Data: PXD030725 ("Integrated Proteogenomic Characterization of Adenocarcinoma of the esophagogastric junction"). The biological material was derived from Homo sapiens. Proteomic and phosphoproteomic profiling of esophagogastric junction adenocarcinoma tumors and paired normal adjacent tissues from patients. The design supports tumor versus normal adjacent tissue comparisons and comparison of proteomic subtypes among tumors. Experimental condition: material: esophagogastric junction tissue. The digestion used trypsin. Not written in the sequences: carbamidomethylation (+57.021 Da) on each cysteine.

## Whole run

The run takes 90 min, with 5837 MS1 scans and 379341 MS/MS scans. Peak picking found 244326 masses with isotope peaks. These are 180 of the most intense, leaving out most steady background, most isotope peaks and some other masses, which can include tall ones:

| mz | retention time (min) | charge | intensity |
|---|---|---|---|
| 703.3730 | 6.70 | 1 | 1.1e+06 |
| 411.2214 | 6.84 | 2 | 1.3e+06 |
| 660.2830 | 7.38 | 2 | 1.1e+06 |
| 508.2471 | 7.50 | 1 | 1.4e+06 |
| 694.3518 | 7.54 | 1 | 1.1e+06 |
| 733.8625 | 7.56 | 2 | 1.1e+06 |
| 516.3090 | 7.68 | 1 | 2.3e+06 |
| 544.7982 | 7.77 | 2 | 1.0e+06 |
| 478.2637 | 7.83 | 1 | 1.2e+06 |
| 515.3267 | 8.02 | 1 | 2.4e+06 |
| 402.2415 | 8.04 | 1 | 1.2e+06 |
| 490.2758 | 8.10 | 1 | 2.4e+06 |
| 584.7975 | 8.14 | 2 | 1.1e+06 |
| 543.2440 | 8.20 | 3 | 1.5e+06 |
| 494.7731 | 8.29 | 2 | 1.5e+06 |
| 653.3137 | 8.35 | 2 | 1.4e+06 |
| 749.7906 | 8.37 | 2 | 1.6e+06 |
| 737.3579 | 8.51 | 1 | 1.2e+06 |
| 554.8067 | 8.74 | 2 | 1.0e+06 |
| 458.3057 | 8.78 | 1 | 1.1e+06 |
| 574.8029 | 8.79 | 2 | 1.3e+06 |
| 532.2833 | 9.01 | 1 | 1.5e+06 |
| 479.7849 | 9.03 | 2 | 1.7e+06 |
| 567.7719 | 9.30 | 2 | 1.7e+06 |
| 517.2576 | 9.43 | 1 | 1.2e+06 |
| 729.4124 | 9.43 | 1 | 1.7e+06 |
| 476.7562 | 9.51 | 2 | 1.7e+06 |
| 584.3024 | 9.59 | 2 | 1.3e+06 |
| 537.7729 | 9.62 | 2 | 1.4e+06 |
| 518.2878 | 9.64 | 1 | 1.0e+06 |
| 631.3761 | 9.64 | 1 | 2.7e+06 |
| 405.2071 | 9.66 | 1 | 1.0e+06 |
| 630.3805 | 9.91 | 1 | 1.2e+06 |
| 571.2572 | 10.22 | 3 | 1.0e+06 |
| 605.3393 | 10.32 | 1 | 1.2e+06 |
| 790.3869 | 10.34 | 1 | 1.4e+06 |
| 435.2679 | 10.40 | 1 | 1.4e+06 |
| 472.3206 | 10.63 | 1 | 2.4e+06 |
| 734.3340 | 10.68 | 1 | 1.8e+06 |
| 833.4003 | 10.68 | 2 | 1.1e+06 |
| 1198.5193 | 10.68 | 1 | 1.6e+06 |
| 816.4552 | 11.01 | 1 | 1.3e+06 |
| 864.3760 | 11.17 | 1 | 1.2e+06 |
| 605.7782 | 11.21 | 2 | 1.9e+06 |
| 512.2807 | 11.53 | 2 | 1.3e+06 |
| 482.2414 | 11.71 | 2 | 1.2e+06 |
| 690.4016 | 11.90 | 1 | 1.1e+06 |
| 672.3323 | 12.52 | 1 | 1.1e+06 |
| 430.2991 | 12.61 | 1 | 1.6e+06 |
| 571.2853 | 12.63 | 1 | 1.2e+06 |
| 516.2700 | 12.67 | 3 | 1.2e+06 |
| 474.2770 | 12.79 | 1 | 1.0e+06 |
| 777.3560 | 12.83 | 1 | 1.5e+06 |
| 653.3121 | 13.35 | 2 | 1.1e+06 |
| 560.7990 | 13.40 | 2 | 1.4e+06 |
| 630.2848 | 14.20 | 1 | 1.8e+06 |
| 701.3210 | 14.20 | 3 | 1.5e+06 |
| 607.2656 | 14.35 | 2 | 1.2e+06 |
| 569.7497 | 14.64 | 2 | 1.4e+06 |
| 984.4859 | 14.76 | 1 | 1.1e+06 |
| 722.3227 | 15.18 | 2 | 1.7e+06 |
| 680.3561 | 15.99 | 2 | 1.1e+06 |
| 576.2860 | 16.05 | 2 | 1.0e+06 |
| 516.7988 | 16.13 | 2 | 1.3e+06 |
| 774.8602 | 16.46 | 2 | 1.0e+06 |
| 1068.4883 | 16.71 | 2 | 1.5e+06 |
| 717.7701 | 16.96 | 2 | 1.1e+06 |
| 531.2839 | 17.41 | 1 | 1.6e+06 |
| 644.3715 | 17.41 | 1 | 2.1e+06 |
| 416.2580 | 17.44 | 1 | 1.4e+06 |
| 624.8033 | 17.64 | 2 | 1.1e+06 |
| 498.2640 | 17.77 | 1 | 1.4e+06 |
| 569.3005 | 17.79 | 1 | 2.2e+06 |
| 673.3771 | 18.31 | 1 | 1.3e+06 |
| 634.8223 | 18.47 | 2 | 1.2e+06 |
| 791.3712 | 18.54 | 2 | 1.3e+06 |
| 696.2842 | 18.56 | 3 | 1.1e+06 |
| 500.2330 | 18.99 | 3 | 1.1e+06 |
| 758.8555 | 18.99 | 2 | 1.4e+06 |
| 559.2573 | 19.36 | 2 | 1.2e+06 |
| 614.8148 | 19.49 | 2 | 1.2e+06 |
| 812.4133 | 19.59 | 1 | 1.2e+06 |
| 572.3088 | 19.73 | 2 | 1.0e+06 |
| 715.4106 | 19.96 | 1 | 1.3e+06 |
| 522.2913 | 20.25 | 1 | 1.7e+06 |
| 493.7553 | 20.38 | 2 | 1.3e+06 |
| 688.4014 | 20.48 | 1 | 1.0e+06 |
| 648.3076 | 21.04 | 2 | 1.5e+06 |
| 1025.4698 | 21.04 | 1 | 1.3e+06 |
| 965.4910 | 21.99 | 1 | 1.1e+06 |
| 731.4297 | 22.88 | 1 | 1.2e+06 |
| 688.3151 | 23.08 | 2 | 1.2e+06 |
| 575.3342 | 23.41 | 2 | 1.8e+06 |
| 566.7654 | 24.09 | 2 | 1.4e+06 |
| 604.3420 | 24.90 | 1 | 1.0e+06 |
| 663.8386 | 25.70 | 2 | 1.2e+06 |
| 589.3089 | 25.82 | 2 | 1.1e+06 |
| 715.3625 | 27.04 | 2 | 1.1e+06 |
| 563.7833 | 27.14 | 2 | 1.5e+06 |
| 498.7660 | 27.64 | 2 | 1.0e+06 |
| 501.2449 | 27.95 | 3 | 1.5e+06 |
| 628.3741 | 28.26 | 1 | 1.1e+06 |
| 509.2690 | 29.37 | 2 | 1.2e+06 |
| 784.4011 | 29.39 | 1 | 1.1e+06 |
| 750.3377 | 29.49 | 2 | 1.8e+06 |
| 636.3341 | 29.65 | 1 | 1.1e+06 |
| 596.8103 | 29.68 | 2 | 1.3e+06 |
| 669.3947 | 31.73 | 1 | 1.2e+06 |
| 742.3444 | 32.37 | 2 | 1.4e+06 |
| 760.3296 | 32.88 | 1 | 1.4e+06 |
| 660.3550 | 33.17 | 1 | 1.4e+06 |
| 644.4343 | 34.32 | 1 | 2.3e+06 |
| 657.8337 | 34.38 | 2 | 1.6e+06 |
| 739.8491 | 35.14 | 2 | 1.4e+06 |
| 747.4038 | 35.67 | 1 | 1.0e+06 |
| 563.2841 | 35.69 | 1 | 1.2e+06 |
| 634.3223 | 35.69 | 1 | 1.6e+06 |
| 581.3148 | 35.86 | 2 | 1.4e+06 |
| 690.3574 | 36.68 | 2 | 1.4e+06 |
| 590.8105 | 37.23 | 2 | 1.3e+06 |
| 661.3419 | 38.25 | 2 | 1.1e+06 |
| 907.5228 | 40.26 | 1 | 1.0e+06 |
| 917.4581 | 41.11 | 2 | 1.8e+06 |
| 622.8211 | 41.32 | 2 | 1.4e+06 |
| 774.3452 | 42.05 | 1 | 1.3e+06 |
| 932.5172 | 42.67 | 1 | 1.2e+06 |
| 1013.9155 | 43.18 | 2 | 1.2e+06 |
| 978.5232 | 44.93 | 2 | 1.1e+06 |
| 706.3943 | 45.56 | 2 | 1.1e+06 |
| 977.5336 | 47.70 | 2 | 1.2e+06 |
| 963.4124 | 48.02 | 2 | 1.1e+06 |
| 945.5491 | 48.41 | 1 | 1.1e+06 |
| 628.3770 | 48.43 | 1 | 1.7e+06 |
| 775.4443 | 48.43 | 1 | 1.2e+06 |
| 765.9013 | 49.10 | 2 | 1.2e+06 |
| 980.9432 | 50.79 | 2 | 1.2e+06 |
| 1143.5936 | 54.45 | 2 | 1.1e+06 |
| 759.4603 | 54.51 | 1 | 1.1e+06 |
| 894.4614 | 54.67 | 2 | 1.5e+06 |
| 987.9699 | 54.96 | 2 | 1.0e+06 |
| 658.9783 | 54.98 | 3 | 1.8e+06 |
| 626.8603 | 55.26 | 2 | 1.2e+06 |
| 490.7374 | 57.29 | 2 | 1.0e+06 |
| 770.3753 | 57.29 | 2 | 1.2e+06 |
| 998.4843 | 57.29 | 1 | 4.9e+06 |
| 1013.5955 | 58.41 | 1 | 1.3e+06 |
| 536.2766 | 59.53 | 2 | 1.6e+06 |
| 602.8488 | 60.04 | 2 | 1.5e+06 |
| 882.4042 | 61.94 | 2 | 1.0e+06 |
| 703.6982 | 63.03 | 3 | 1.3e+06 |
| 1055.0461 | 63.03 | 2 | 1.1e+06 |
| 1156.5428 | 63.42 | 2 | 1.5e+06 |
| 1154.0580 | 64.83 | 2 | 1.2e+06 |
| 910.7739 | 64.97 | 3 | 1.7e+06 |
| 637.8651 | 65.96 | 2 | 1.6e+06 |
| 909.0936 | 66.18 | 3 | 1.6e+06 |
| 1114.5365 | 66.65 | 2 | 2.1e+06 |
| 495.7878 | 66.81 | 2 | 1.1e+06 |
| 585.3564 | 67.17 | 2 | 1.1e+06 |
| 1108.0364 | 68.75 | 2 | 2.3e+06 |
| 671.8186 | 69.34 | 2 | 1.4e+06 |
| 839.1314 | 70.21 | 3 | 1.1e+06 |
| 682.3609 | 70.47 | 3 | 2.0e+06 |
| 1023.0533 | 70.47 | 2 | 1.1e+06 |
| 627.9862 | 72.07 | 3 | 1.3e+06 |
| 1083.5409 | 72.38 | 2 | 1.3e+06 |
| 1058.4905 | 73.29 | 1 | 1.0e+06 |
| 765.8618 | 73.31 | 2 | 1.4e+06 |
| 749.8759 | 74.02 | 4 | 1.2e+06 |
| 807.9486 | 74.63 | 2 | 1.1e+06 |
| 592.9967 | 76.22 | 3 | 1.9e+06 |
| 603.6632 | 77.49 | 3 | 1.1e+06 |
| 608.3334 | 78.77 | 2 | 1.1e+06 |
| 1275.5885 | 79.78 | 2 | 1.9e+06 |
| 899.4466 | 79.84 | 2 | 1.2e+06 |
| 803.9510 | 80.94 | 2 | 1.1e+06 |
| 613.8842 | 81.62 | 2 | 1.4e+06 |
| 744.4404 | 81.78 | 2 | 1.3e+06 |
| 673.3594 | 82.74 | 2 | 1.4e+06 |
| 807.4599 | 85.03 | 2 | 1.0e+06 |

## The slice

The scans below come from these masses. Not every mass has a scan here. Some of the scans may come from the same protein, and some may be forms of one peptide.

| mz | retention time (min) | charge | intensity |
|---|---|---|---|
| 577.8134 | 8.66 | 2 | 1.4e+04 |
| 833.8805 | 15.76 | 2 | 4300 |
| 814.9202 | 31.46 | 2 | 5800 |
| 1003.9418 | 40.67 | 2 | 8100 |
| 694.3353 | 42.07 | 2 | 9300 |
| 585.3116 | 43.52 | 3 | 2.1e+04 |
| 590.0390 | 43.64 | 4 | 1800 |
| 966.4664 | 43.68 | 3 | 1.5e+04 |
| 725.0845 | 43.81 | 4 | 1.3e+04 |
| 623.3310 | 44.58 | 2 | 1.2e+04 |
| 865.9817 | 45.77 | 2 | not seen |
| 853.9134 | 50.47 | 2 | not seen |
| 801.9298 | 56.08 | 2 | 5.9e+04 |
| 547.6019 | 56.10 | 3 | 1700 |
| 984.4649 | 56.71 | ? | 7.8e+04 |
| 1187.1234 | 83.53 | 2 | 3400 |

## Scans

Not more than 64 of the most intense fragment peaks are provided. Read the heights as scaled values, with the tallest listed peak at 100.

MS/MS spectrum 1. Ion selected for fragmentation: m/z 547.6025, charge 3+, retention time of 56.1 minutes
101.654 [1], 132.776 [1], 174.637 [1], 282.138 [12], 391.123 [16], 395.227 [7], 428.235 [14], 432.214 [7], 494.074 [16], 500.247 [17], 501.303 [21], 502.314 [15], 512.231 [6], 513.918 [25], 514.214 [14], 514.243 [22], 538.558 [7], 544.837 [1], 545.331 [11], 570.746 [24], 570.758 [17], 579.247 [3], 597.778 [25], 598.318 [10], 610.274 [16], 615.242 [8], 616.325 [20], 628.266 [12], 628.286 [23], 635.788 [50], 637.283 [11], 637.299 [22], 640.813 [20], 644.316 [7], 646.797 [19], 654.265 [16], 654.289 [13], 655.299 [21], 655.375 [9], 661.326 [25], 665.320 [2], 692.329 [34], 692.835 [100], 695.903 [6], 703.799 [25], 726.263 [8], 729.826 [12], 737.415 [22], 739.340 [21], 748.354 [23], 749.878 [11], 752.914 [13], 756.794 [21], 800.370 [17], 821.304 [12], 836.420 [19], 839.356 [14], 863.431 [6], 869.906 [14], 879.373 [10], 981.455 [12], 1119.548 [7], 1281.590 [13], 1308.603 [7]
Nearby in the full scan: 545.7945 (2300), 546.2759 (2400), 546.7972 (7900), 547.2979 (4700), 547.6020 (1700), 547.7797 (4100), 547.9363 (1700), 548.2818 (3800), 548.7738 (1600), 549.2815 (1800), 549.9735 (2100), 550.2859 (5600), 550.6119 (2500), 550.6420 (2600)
Proposed sequence: GSLLIDSSTIDPAVSK with a calcium ion in place of two protons (+37.947 Da); the site is not settled
ID confidence: 40%
From: 3-hydroxyisobutyrate dehydrogenase, mitochondrial (HIBADH, P31937), if the peptide is right
Assignments: 501.303 y5; 616.325 y6; 579.247 y11++; 635.788 y12++; 692.329 y13++; 637.283 b6; 1308.603 b13; 598.318 y6-H2O; 570.746 y11-NH3++

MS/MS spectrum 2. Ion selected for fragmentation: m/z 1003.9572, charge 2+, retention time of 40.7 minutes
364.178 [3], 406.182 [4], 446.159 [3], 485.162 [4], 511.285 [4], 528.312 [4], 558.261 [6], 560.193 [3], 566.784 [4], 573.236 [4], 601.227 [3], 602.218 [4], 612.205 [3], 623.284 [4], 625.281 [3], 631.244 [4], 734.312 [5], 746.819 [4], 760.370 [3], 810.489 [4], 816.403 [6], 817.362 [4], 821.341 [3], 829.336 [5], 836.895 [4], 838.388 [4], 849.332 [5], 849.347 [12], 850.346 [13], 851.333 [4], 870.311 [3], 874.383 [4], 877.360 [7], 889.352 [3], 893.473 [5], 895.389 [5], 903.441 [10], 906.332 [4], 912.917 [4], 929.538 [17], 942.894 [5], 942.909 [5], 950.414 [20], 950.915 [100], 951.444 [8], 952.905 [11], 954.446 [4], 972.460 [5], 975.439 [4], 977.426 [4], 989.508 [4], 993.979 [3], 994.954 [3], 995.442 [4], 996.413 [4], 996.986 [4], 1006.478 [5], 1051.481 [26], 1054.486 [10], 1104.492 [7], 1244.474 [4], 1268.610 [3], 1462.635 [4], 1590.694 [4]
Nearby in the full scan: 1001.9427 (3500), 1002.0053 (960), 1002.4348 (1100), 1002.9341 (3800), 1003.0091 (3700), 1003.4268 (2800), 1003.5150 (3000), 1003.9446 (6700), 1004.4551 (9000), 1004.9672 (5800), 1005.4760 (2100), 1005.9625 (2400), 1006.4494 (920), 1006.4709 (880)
Proposed sequence: EFQDAGEQ[+0.9840]VVSSPADVAEK
ID confidence: 35%
Other candidates: EFQ[+0.9840]DAGEQVVSSPADVAEK 10%
From: 3-hydroxyisobutyrate dehydrogenase, mitochondrial (HIBADH, P31937), if the peptide is right
Assignments (best match): 816.403 y8; 903.441 y9; 906.332 b8; 1104.492 b10; 573.236 b5-H2O; 631.244 b6-NH3; 994.954 parent-H2O++; 995.442 parent-NH3++

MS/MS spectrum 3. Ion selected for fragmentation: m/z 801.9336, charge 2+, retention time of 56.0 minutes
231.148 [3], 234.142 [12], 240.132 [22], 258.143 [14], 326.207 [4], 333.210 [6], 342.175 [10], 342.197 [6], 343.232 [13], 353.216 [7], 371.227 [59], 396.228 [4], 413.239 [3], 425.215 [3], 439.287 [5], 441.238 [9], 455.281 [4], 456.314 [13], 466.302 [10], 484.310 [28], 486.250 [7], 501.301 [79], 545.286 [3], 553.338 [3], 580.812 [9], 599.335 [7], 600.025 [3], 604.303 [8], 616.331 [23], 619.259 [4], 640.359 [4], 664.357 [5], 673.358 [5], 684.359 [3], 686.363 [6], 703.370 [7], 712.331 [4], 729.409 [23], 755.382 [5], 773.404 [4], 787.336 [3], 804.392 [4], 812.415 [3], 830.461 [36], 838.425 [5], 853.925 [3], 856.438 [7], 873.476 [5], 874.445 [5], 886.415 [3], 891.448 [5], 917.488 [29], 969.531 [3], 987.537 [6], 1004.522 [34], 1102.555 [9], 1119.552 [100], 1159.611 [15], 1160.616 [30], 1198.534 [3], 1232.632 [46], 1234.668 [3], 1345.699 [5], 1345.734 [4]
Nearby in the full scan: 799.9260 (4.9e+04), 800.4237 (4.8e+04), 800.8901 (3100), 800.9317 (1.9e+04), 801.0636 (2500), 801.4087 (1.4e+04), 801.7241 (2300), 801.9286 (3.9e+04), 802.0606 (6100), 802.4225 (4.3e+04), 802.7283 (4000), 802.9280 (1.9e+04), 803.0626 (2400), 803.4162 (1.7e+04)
Proposed sequence: GSLLIDSSTIDPAVSK
ID confidence: 99%
From: 3-hydroxyisobutyrate dehydrogenase, mitochondrial (HIBADH, P31937)
Assignments: 234.142 y2; 333.210 y3; 501.301 y5; 616.331 y6; 729.409 y7; 830.461 y8; 917.488 y9; 1004.522 y10; 1119.552 y11; 1232.632 y12; 1345.699 y13; 673.358 y13++; 258.143 b3; 371.227 b4; 484.310 b5; 599.335 b6; 686.363 b7; 773.404 b8; 874.445 b9; 987.537 b10; 1102.555 b11; 664.357 y13-H2O++; 240.132 b3-H2O; 353.216 b4-H2O; 466.302 b5-H2O; 755.382 b8-H2O; 856.438 b9-H2O; 969.531 b10-H2O; 343.232 a4; 456.314 a5; 455.281 LLID internal

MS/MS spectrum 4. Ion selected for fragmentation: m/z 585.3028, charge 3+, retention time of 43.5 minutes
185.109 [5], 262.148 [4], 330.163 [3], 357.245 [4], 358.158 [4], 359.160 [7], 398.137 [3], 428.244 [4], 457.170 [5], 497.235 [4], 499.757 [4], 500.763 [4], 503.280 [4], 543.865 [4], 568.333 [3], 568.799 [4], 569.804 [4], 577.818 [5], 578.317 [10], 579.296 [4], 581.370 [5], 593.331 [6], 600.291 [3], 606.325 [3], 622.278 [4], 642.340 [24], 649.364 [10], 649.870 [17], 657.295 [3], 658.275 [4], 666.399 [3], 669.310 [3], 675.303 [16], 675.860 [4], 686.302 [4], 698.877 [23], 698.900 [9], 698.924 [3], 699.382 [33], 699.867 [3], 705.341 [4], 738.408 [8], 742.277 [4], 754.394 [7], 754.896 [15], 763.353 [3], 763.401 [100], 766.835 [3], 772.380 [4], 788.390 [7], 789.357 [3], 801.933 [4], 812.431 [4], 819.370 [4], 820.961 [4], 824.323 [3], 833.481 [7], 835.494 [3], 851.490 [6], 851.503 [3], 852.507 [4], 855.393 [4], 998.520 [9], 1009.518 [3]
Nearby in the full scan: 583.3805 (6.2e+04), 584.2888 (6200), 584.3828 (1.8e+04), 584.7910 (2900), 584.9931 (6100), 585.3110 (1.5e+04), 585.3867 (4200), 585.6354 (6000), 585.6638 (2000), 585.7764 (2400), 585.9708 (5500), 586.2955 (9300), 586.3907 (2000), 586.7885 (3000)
Proposed sequence: DLEIERPILGQNDNK
ID confidence: 99%
From: Protein NDRG3 (NDRG3, Q9UGV2)
Assignments: 675.303 y6; 788.390 y7; 998.520 y9; 499.757 y9++; 577.818 y10++; 642.340 y11++; 698.877 y12++; 763.401 y13++; 358.158 b3; 600.291 b5; 359.160 y3-NH3; 657.295 y6-H2O; 658.275 y6-NH3; 754.394 y13-H2O++; 754.896 y13-NH3++; 330.163 a3; 579.296 parent-H2O+++; 699.382 y12++ iso1

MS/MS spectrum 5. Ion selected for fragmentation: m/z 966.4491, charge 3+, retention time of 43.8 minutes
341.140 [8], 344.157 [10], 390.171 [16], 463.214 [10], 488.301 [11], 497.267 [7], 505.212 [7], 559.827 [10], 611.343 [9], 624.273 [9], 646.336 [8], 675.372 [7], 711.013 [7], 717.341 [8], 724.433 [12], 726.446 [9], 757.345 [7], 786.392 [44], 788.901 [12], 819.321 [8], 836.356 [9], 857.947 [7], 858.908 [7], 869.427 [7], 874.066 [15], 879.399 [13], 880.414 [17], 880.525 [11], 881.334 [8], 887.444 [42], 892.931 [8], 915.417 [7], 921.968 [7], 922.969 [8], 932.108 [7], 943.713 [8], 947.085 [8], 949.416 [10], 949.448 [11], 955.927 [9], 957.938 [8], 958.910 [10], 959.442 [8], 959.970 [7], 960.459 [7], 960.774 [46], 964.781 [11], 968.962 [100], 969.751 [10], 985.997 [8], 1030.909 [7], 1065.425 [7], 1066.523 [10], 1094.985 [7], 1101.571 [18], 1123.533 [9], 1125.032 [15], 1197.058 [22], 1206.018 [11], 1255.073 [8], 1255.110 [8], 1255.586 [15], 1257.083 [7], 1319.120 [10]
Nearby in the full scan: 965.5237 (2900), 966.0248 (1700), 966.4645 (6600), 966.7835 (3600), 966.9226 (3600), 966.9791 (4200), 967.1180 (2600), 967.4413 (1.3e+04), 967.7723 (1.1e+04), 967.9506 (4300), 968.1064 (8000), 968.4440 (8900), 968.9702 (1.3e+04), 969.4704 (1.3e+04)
Proposed sequence: NFQDFDCQEHDIETTHGVVHVTIR
ID confidence: 90%
From: Protein NDRG3 (NDRG3, Q9UGV2)
Assignments: 724.433 y6; 880.525 y8; 559.827 y10++; 921.968 y16++; 985.997 y17++; 1123.533 y19++; 1197.058 y20++; 879.399 y22+++; 390.171 b3; 505.212 b4; 881.334 b14-H2O++; 960.459 parent-H2O+++; 960.774 parent-NH3+++

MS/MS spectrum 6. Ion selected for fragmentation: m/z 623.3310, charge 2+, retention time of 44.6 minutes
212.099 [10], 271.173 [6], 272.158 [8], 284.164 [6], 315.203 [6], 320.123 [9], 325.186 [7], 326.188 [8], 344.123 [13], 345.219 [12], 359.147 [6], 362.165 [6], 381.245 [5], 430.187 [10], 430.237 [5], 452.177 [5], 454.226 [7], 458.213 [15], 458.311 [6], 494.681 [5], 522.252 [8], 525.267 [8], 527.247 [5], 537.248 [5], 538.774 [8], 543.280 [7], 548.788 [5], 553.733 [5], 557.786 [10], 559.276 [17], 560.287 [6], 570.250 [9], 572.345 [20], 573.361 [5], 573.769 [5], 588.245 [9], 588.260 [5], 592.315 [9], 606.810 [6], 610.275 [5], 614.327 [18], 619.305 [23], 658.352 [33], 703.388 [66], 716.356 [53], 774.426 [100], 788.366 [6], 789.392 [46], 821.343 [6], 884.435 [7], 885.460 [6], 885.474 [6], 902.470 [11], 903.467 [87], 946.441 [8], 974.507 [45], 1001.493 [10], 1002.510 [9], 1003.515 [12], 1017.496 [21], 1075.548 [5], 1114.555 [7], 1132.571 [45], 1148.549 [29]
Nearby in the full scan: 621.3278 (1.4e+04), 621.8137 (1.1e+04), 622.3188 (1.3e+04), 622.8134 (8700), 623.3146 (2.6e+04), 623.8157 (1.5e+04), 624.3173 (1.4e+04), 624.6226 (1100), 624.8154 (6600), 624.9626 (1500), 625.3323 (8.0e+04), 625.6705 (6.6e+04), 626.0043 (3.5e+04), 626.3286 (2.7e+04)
Proposed sequence: IGTAEAMNLGIR
ID confidence: 99%
From: 3-hydroxyisobutyrate dehydrogenase, mitochondrial (HIBADH, P31937)
Assignments: 345.219 y3; 458.311 y4; 572.345 y5; 703.388 y6; 774.426 y7; 903.467 y8; 974.507 y9; 1075.548 y10; 1132.571 y11; 272.158 b3; 543.280 b6; 788.366 b8; 271.173 y2-NH3; 885.460 y8-H2O; 1114.555 y11-H2O; 557.786 y11-H2O++; 325.186 b4-H2O; 454.226 b5-H2O; 525.267 b6-H2O; 614.327 parent-H2O++

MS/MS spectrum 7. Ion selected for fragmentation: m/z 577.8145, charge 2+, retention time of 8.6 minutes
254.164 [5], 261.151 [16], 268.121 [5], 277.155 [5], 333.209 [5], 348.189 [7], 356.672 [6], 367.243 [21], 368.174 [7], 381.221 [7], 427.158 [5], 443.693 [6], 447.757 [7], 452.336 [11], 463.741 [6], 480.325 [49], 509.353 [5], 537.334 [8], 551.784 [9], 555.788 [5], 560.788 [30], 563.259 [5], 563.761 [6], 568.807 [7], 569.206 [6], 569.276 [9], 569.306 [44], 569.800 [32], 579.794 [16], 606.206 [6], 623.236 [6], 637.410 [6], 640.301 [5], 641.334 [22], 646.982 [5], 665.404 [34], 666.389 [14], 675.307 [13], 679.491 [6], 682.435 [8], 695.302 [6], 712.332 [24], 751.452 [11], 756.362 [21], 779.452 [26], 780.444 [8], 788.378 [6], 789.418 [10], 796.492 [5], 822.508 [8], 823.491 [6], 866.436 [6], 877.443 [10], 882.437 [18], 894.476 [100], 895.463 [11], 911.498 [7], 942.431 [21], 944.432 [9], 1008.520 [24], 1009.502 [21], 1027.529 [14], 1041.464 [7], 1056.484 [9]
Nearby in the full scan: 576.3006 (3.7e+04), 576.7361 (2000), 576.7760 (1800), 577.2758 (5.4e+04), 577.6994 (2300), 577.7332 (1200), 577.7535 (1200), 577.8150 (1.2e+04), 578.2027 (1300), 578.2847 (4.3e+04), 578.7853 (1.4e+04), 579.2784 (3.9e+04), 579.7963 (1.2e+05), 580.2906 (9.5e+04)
Proposed sequence: RPILGQNDNK
ID confidence: 99%
From: Protein NDRG3 (NDRG3, Q9UGV2)
Assignments: 261.151 y2; 675.307 y6; 788.378 y7; 254.164 b2; 367.243 b3; 480.325 b4; 665.404 b6; 333.209 b6++; 779.452 b7; 894.476 b8; 1008.520 b9; 381.221 b7-H2O++; 877.443 b8-NH3; 452.336 a4; 637.410 a6; 751.452 a7; 568.807 parent-H2O++; 569.306 parent-NH3++

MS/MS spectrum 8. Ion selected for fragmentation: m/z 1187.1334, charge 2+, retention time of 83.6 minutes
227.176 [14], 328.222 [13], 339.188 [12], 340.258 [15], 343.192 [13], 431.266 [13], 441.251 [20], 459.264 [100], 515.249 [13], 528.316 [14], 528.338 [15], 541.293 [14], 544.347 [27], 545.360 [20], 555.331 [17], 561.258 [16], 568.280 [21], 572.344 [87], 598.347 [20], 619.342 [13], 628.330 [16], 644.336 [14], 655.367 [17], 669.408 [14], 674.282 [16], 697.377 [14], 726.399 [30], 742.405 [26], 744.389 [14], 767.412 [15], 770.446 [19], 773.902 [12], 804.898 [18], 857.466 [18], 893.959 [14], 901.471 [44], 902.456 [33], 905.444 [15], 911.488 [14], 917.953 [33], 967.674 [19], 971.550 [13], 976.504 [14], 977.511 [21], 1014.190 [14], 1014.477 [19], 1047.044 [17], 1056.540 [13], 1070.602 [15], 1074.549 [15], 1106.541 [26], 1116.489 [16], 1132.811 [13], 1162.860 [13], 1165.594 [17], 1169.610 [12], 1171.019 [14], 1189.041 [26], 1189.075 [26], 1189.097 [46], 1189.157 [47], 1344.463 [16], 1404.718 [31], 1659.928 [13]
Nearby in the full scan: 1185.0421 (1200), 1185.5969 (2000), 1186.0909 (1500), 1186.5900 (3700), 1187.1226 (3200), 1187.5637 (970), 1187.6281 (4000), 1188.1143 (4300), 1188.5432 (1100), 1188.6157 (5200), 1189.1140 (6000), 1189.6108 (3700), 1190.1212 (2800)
Proposed sequence: not identified

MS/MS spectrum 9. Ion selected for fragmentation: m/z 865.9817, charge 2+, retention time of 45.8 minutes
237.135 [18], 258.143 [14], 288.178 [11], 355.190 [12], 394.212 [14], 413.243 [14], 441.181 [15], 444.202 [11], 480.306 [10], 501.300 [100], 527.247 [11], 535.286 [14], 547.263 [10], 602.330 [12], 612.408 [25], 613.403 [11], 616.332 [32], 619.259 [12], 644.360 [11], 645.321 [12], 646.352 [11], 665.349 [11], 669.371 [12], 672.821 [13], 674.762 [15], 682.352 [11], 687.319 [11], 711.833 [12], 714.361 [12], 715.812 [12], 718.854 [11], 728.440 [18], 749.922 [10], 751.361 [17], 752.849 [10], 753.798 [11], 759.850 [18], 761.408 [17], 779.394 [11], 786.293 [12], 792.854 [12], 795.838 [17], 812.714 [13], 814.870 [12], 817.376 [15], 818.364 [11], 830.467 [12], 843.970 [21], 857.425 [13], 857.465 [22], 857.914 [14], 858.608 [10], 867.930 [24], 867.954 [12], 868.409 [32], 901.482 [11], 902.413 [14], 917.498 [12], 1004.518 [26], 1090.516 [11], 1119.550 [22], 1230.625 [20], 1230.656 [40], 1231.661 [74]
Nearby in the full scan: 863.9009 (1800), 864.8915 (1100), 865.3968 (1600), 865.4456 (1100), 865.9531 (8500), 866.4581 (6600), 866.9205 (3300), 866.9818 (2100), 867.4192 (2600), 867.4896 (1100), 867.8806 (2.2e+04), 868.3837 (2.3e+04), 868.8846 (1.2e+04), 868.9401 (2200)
Against scan 3, this peptide measures about 128.10 Da heavier. The peaks in common include scan 3's y5, y6, y8, y9, y10 and y11. Shifted by that mass: scan 3's b5 to 612.408 (b6 here), b8 to 901.482 (b9 here), b11 to 1230.656 (b12 here).
Proposed sequence: KGSLLIDSSTIDPAVSK
ID confidence: 90%
From: 3-hydroxyisobutyrate dehydrogenase, mitochondrial (HIBADH, P31937)
Assignments: 501.300 y5; 616.332 y6; 830.467 y8; 917.498 y9; 1004.518 y10; 1119.550 y11; 612.408 b6; 901.482 b9; 1230.656 b12; 857.465 parent-NH3++; 258.143 GSL internal

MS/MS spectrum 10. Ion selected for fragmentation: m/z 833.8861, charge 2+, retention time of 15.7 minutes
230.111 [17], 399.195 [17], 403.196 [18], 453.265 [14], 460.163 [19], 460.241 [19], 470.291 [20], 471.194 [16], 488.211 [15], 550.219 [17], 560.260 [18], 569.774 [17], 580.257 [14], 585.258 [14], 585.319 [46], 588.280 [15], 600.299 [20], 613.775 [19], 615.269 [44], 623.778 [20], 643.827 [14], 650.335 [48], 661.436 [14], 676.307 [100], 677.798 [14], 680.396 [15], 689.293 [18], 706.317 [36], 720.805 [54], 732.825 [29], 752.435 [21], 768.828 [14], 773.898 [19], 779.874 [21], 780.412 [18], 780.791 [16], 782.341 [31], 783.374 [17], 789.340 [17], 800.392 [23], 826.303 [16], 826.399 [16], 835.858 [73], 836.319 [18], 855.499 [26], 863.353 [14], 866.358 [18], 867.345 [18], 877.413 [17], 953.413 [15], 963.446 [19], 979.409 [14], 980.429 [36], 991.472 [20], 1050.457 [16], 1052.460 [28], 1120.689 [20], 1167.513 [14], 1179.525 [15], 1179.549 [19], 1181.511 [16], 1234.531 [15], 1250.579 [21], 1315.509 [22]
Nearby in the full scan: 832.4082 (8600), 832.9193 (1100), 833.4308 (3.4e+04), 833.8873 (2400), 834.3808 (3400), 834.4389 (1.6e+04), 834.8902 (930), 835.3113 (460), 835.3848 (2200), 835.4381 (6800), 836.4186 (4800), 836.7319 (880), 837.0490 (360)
Proposed sequence: LIKDDEYNPCQGSK
ID confidence: 90%
From: Tyrosine-protein kinase Fgr (FGR, P09769)
Assignments: 676.307 y6; 953.413 y8; 720.805 y12++; 585.319 b5; 991.472 b8; 768.828 y13-NH3++; 453.265 b4-NH3

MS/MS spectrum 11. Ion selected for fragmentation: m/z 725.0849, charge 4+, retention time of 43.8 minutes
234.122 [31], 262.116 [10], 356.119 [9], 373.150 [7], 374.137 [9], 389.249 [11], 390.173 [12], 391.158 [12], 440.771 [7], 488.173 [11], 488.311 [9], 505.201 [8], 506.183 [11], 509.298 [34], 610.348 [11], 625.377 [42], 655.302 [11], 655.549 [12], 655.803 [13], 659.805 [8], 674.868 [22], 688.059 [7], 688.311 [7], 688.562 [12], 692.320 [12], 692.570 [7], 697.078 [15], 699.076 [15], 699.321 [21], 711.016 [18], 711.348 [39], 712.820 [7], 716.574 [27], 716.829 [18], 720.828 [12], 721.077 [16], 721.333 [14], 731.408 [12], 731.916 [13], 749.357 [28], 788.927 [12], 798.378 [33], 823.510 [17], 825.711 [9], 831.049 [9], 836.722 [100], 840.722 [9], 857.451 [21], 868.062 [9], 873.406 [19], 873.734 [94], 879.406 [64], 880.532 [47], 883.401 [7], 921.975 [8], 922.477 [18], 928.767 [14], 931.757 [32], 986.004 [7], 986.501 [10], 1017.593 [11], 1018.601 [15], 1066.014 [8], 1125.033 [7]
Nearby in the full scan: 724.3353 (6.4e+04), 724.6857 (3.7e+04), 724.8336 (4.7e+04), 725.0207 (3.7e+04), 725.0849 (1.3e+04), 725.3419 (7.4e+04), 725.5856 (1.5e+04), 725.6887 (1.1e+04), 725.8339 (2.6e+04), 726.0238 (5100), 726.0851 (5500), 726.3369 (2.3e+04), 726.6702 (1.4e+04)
Same neutral mass as scan 5, in a different charge state and at about the same time. Shared peaks include scan 5's b3, b4, y8, y16++, y17++ and y22+++.
Proposed sequence: NFQDFDCQEHDIETTHGVVHVTIR
ID confidence: 99%
From: Protein NDRG3 (NDRG3, Q9UGV2)
Assignments: 389.249 y3; 488.311 y4; 625.377 y5; 823.510 y7; 880.532 y8; 440.771 y8++; 1017.593 y9; 509.298 y9++; 610.348 y11++; 674.868 y12++; 731.408 y13++; 788.927 y14++; 857.451 y15++; 921.975 y16++; 986.004 y17++; 1066.014 y18++; 711.016 y18+++; 749.357 y19+++; 798.378 y20+++; 836.722 y21+++; 879.406 y22+++; 659.805 y22++++; 262.116 b2; 390.173 b3; 505.201 b4; 373.150 b3-NH3; 488.173 b4-NH3; 234.122 a2; 720.828 parent-NH3++++; 391.158 FQD internal; 506.183 QDFD internal; 711.348 y18+++ iso1; 721.077 parent-NH3++++ iso1; 721.333 parent-NH3++++ iso2; 731.916 y13++ iso1; 922.477 y16++ iso1; 986.501 y17++ iso1

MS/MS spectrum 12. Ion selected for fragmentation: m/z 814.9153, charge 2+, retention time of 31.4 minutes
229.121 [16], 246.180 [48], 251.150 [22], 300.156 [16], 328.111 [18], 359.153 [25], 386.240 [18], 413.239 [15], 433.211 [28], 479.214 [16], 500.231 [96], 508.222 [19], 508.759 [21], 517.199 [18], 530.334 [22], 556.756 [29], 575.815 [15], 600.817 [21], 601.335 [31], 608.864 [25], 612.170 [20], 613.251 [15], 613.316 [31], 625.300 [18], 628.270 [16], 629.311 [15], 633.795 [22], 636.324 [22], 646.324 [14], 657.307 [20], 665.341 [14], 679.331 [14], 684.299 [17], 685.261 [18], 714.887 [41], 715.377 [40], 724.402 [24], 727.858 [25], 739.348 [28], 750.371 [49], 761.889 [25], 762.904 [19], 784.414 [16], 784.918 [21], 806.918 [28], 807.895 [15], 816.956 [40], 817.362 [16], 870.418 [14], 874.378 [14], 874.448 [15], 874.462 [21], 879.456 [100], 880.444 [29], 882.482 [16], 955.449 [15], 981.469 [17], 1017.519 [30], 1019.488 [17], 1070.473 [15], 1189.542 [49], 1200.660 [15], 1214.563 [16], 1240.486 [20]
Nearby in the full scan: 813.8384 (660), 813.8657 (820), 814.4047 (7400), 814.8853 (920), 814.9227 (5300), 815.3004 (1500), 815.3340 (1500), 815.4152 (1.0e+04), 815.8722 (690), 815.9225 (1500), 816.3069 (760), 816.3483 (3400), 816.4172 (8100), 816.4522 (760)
Proposed sequence: AEVEALHSSGMTAVVK
ID confidence: 99%
From: Tudor domain-containing protein 3 (TDRD3, Q9H7E2)
Assignments: 246.180 y2; 879.456 y9; 508.759 y10++; 1200.660 y12; 600.817 y12++; 665.341 y13++; 714.887 y14++; 300.156 b3; 500.231 b5; 613.316 b6; 750.371 b7; 981.469 b10; 556.756 b11++; 633.795 b13-H2O++; 413.239 VEAL internal

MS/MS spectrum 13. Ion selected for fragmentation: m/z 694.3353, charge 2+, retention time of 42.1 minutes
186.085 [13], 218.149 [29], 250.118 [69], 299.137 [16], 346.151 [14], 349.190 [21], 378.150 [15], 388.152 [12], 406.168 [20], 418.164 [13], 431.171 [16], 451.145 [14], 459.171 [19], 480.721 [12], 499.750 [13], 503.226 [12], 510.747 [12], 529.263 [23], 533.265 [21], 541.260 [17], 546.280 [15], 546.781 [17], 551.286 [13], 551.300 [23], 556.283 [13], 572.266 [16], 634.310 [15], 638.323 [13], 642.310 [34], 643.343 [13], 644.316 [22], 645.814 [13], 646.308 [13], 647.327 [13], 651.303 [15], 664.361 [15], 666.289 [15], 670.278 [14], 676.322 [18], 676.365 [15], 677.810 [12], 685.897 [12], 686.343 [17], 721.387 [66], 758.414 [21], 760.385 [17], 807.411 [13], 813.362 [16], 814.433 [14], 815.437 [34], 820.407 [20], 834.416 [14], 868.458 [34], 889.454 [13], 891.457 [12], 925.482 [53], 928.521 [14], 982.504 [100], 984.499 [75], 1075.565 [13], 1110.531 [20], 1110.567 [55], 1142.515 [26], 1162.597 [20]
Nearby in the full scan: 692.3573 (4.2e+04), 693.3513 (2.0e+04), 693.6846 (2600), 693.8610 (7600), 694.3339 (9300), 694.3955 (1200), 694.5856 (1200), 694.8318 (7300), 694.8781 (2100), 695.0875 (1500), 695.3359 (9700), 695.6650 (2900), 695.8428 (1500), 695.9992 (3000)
Proposed sequence: NYQGGFGTTLMAK
ID confidence: 99%
From: 3-hydroxyisobutyrate dehydrogenase, mitochondrial (HIBADH, P31937)
Assignments: 218.149 y2; 349.190 y3; 664.361 y6; 721.387 y7; 868.458 y8; 925.482 y9; 982.504 y10; 1110.567 y11; 406.168 b3; 546.781 y11-H2O++; 250.118 a2

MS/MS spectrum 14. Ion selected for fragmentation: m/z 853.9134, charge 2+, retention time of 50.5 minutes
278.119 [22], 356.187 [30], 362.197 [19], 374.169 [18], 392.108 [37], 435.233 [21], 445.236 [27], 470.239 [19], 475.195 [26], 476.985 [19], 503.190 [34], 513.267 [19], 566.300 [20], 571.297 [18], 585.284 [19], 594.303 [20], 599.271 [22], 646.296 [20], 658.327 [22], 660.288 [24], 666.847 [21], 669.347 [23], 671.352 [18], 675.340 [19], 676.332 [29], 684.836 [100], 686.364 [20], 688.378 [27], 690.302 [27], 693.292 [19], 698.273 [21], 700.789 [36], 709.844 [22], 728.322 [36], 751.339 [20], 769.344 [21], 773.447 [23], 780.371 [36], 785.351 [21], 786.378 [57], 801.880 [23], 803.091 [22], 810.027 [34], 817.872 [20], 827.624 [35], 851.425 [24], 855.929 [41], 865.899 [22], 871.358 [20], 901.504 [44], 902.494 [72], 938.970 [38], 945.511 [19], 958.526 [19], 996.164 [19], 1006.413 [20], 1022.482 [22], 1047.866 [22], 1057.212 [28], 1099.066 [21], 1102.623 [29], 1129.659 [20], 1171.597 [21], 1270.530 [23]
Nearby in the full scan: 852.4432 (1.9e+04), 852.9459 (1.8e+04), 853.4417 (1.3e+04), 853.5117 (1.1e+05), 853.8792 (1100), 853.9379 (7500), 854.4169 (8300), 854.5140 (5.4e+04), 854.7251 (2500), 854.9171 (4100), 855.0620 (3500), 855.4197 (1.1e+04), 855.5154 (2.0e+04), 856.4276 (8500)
Proposed sequence: NCDIVTACLQAVSQK
ID confidence: 60%
From: TBC1 domain family member 30 (TBC1D30, Q9Y2I9), if the peptide is right
Assignments: 362.197 y3; 773.447 y7; 503.190 b4; 594.303 y11-NH3++; 475.195 a4

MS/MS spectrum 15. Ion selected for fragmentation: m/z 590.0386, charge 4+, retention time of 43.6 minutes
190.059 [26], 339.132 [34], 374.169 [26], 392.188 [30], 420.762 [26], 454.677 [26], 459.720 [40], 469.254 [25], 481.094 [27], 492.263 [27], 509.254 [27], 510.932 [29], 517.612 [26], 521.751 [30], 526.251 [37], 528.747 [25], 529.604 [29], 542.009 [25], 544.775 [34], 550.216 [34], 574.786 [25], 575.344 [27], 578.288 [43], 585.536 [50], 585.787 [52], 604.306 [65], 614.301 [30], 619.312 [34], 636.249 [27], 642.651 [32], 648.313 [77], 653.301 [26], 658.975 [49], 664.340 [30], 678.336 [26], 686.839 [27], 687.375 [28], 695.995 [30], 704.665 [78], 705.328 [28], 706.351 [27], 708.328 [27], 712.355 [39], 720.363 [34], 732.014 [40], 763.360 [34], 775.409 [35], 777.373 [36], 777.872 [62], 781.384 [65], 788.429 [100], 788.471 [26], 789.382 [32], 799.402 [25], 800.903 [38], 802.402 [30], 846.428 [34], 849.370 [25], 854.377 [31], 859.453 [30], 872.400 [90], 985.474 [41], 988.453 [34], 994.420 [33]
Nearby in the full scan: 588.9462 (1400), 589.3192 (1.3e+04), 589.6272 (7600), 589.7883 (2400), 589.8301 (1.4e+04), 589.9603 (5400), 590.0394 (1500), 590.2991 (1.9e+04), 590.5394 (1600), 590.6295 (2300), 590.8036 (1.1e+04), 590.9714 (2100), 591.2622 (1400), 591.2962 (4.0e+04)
Proposed sequence: HSNLSEIHVAFHLCVDDHVK
ID confidence: 90%
From: Ferry endosomal RAB5 effector complex subunit 3 (FERRY3, Q9NQ89)
Assignments: 712.355 y6; 872.400 y7; 985.474 y8; 720.363 y12++; 526.251 y13+++; 781.384 b7; 459.720 b8++; 509.254 b9++; 544.775 b10++; 686.839 b12++; 658.975 b17+++; 704.665 b18+++; 854.377 y7-H2O; 763.360 b7-H2O; 678.336 b12-NH3++; 585.536 parent-H2O++++; 585.787 parent-NH3++++; 469.254 AFHL internal

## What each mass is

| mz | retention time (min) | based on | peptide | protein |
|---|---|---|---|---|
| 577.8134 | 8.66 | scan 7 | RPILGQNDNK | NDRG3 |
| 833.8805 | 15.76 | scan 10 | LIKDDEYNPCQGSK | FGR |
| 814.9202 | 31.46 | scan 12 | AEVEALHSSGMTAVVK | TDRD3 |
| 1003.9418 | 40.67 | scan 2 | EFQDAGEQ[+0.9840]VVSSPADVAEK (only a guess) | HIBADH, if the peptide is right |
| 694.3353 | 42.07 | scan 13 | NYQGGFGTTLMAK | HIBADH |
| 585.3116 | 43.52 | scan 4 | DLEIERPILGQNDNK | NDRG3 |
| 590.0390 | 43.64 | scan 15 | HSNLSEIHVAFHLCVDDHVK | FERRY3 |
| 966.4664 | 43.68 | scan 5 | NFQDFDCQEHDIETTHGVVHVTIR | NDRG3 |
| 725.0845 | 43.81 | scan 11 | NFQDFDCQEHDIETTHGVVHVTIR | NDRG3 |
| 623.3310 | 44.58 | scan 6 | IGTAEAMNLGIR | HIBADH |
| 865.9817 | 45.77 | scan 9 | KGSLLIDSSTIDPAVSK | HIBADH |
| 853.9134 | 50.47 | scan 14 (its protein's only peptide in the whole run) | NCDIVTACLQAVSQK (uncertain) | TBC1D30, if the peptide is right (rests on one peptide) |
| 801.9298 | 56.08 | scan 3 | GSLLIDSSTIDPAVSK | HIBADH |
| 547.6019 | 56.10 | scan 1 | GSLLIDSSTIDPAVSK and a calcium ion in place of two protons (+37.947 Da), position not fixed by the fragments (only a guess) | HIBADH, if the peptide is right |
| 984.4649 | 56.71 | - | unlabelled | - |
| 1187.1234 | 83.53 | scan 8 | unlabelled | - |

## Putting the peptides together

- Scans 3, 6, 9 and 13: 4 peptides of 3-hydroxyisobutyrate dehydrogenase, mitochondrial (HIBADH, P31937). These scans cover residues 125-141, 221-232 and 272-284 of its 336 residues. Scans 1 and 2 may belong here too.
- Scans 4, 5, 7 and 11: 3 peptides of Protein NDRG3 (NDRG3, Q9UGV2). These scans cover residues 24-47 and 234-248 of its 375 residues.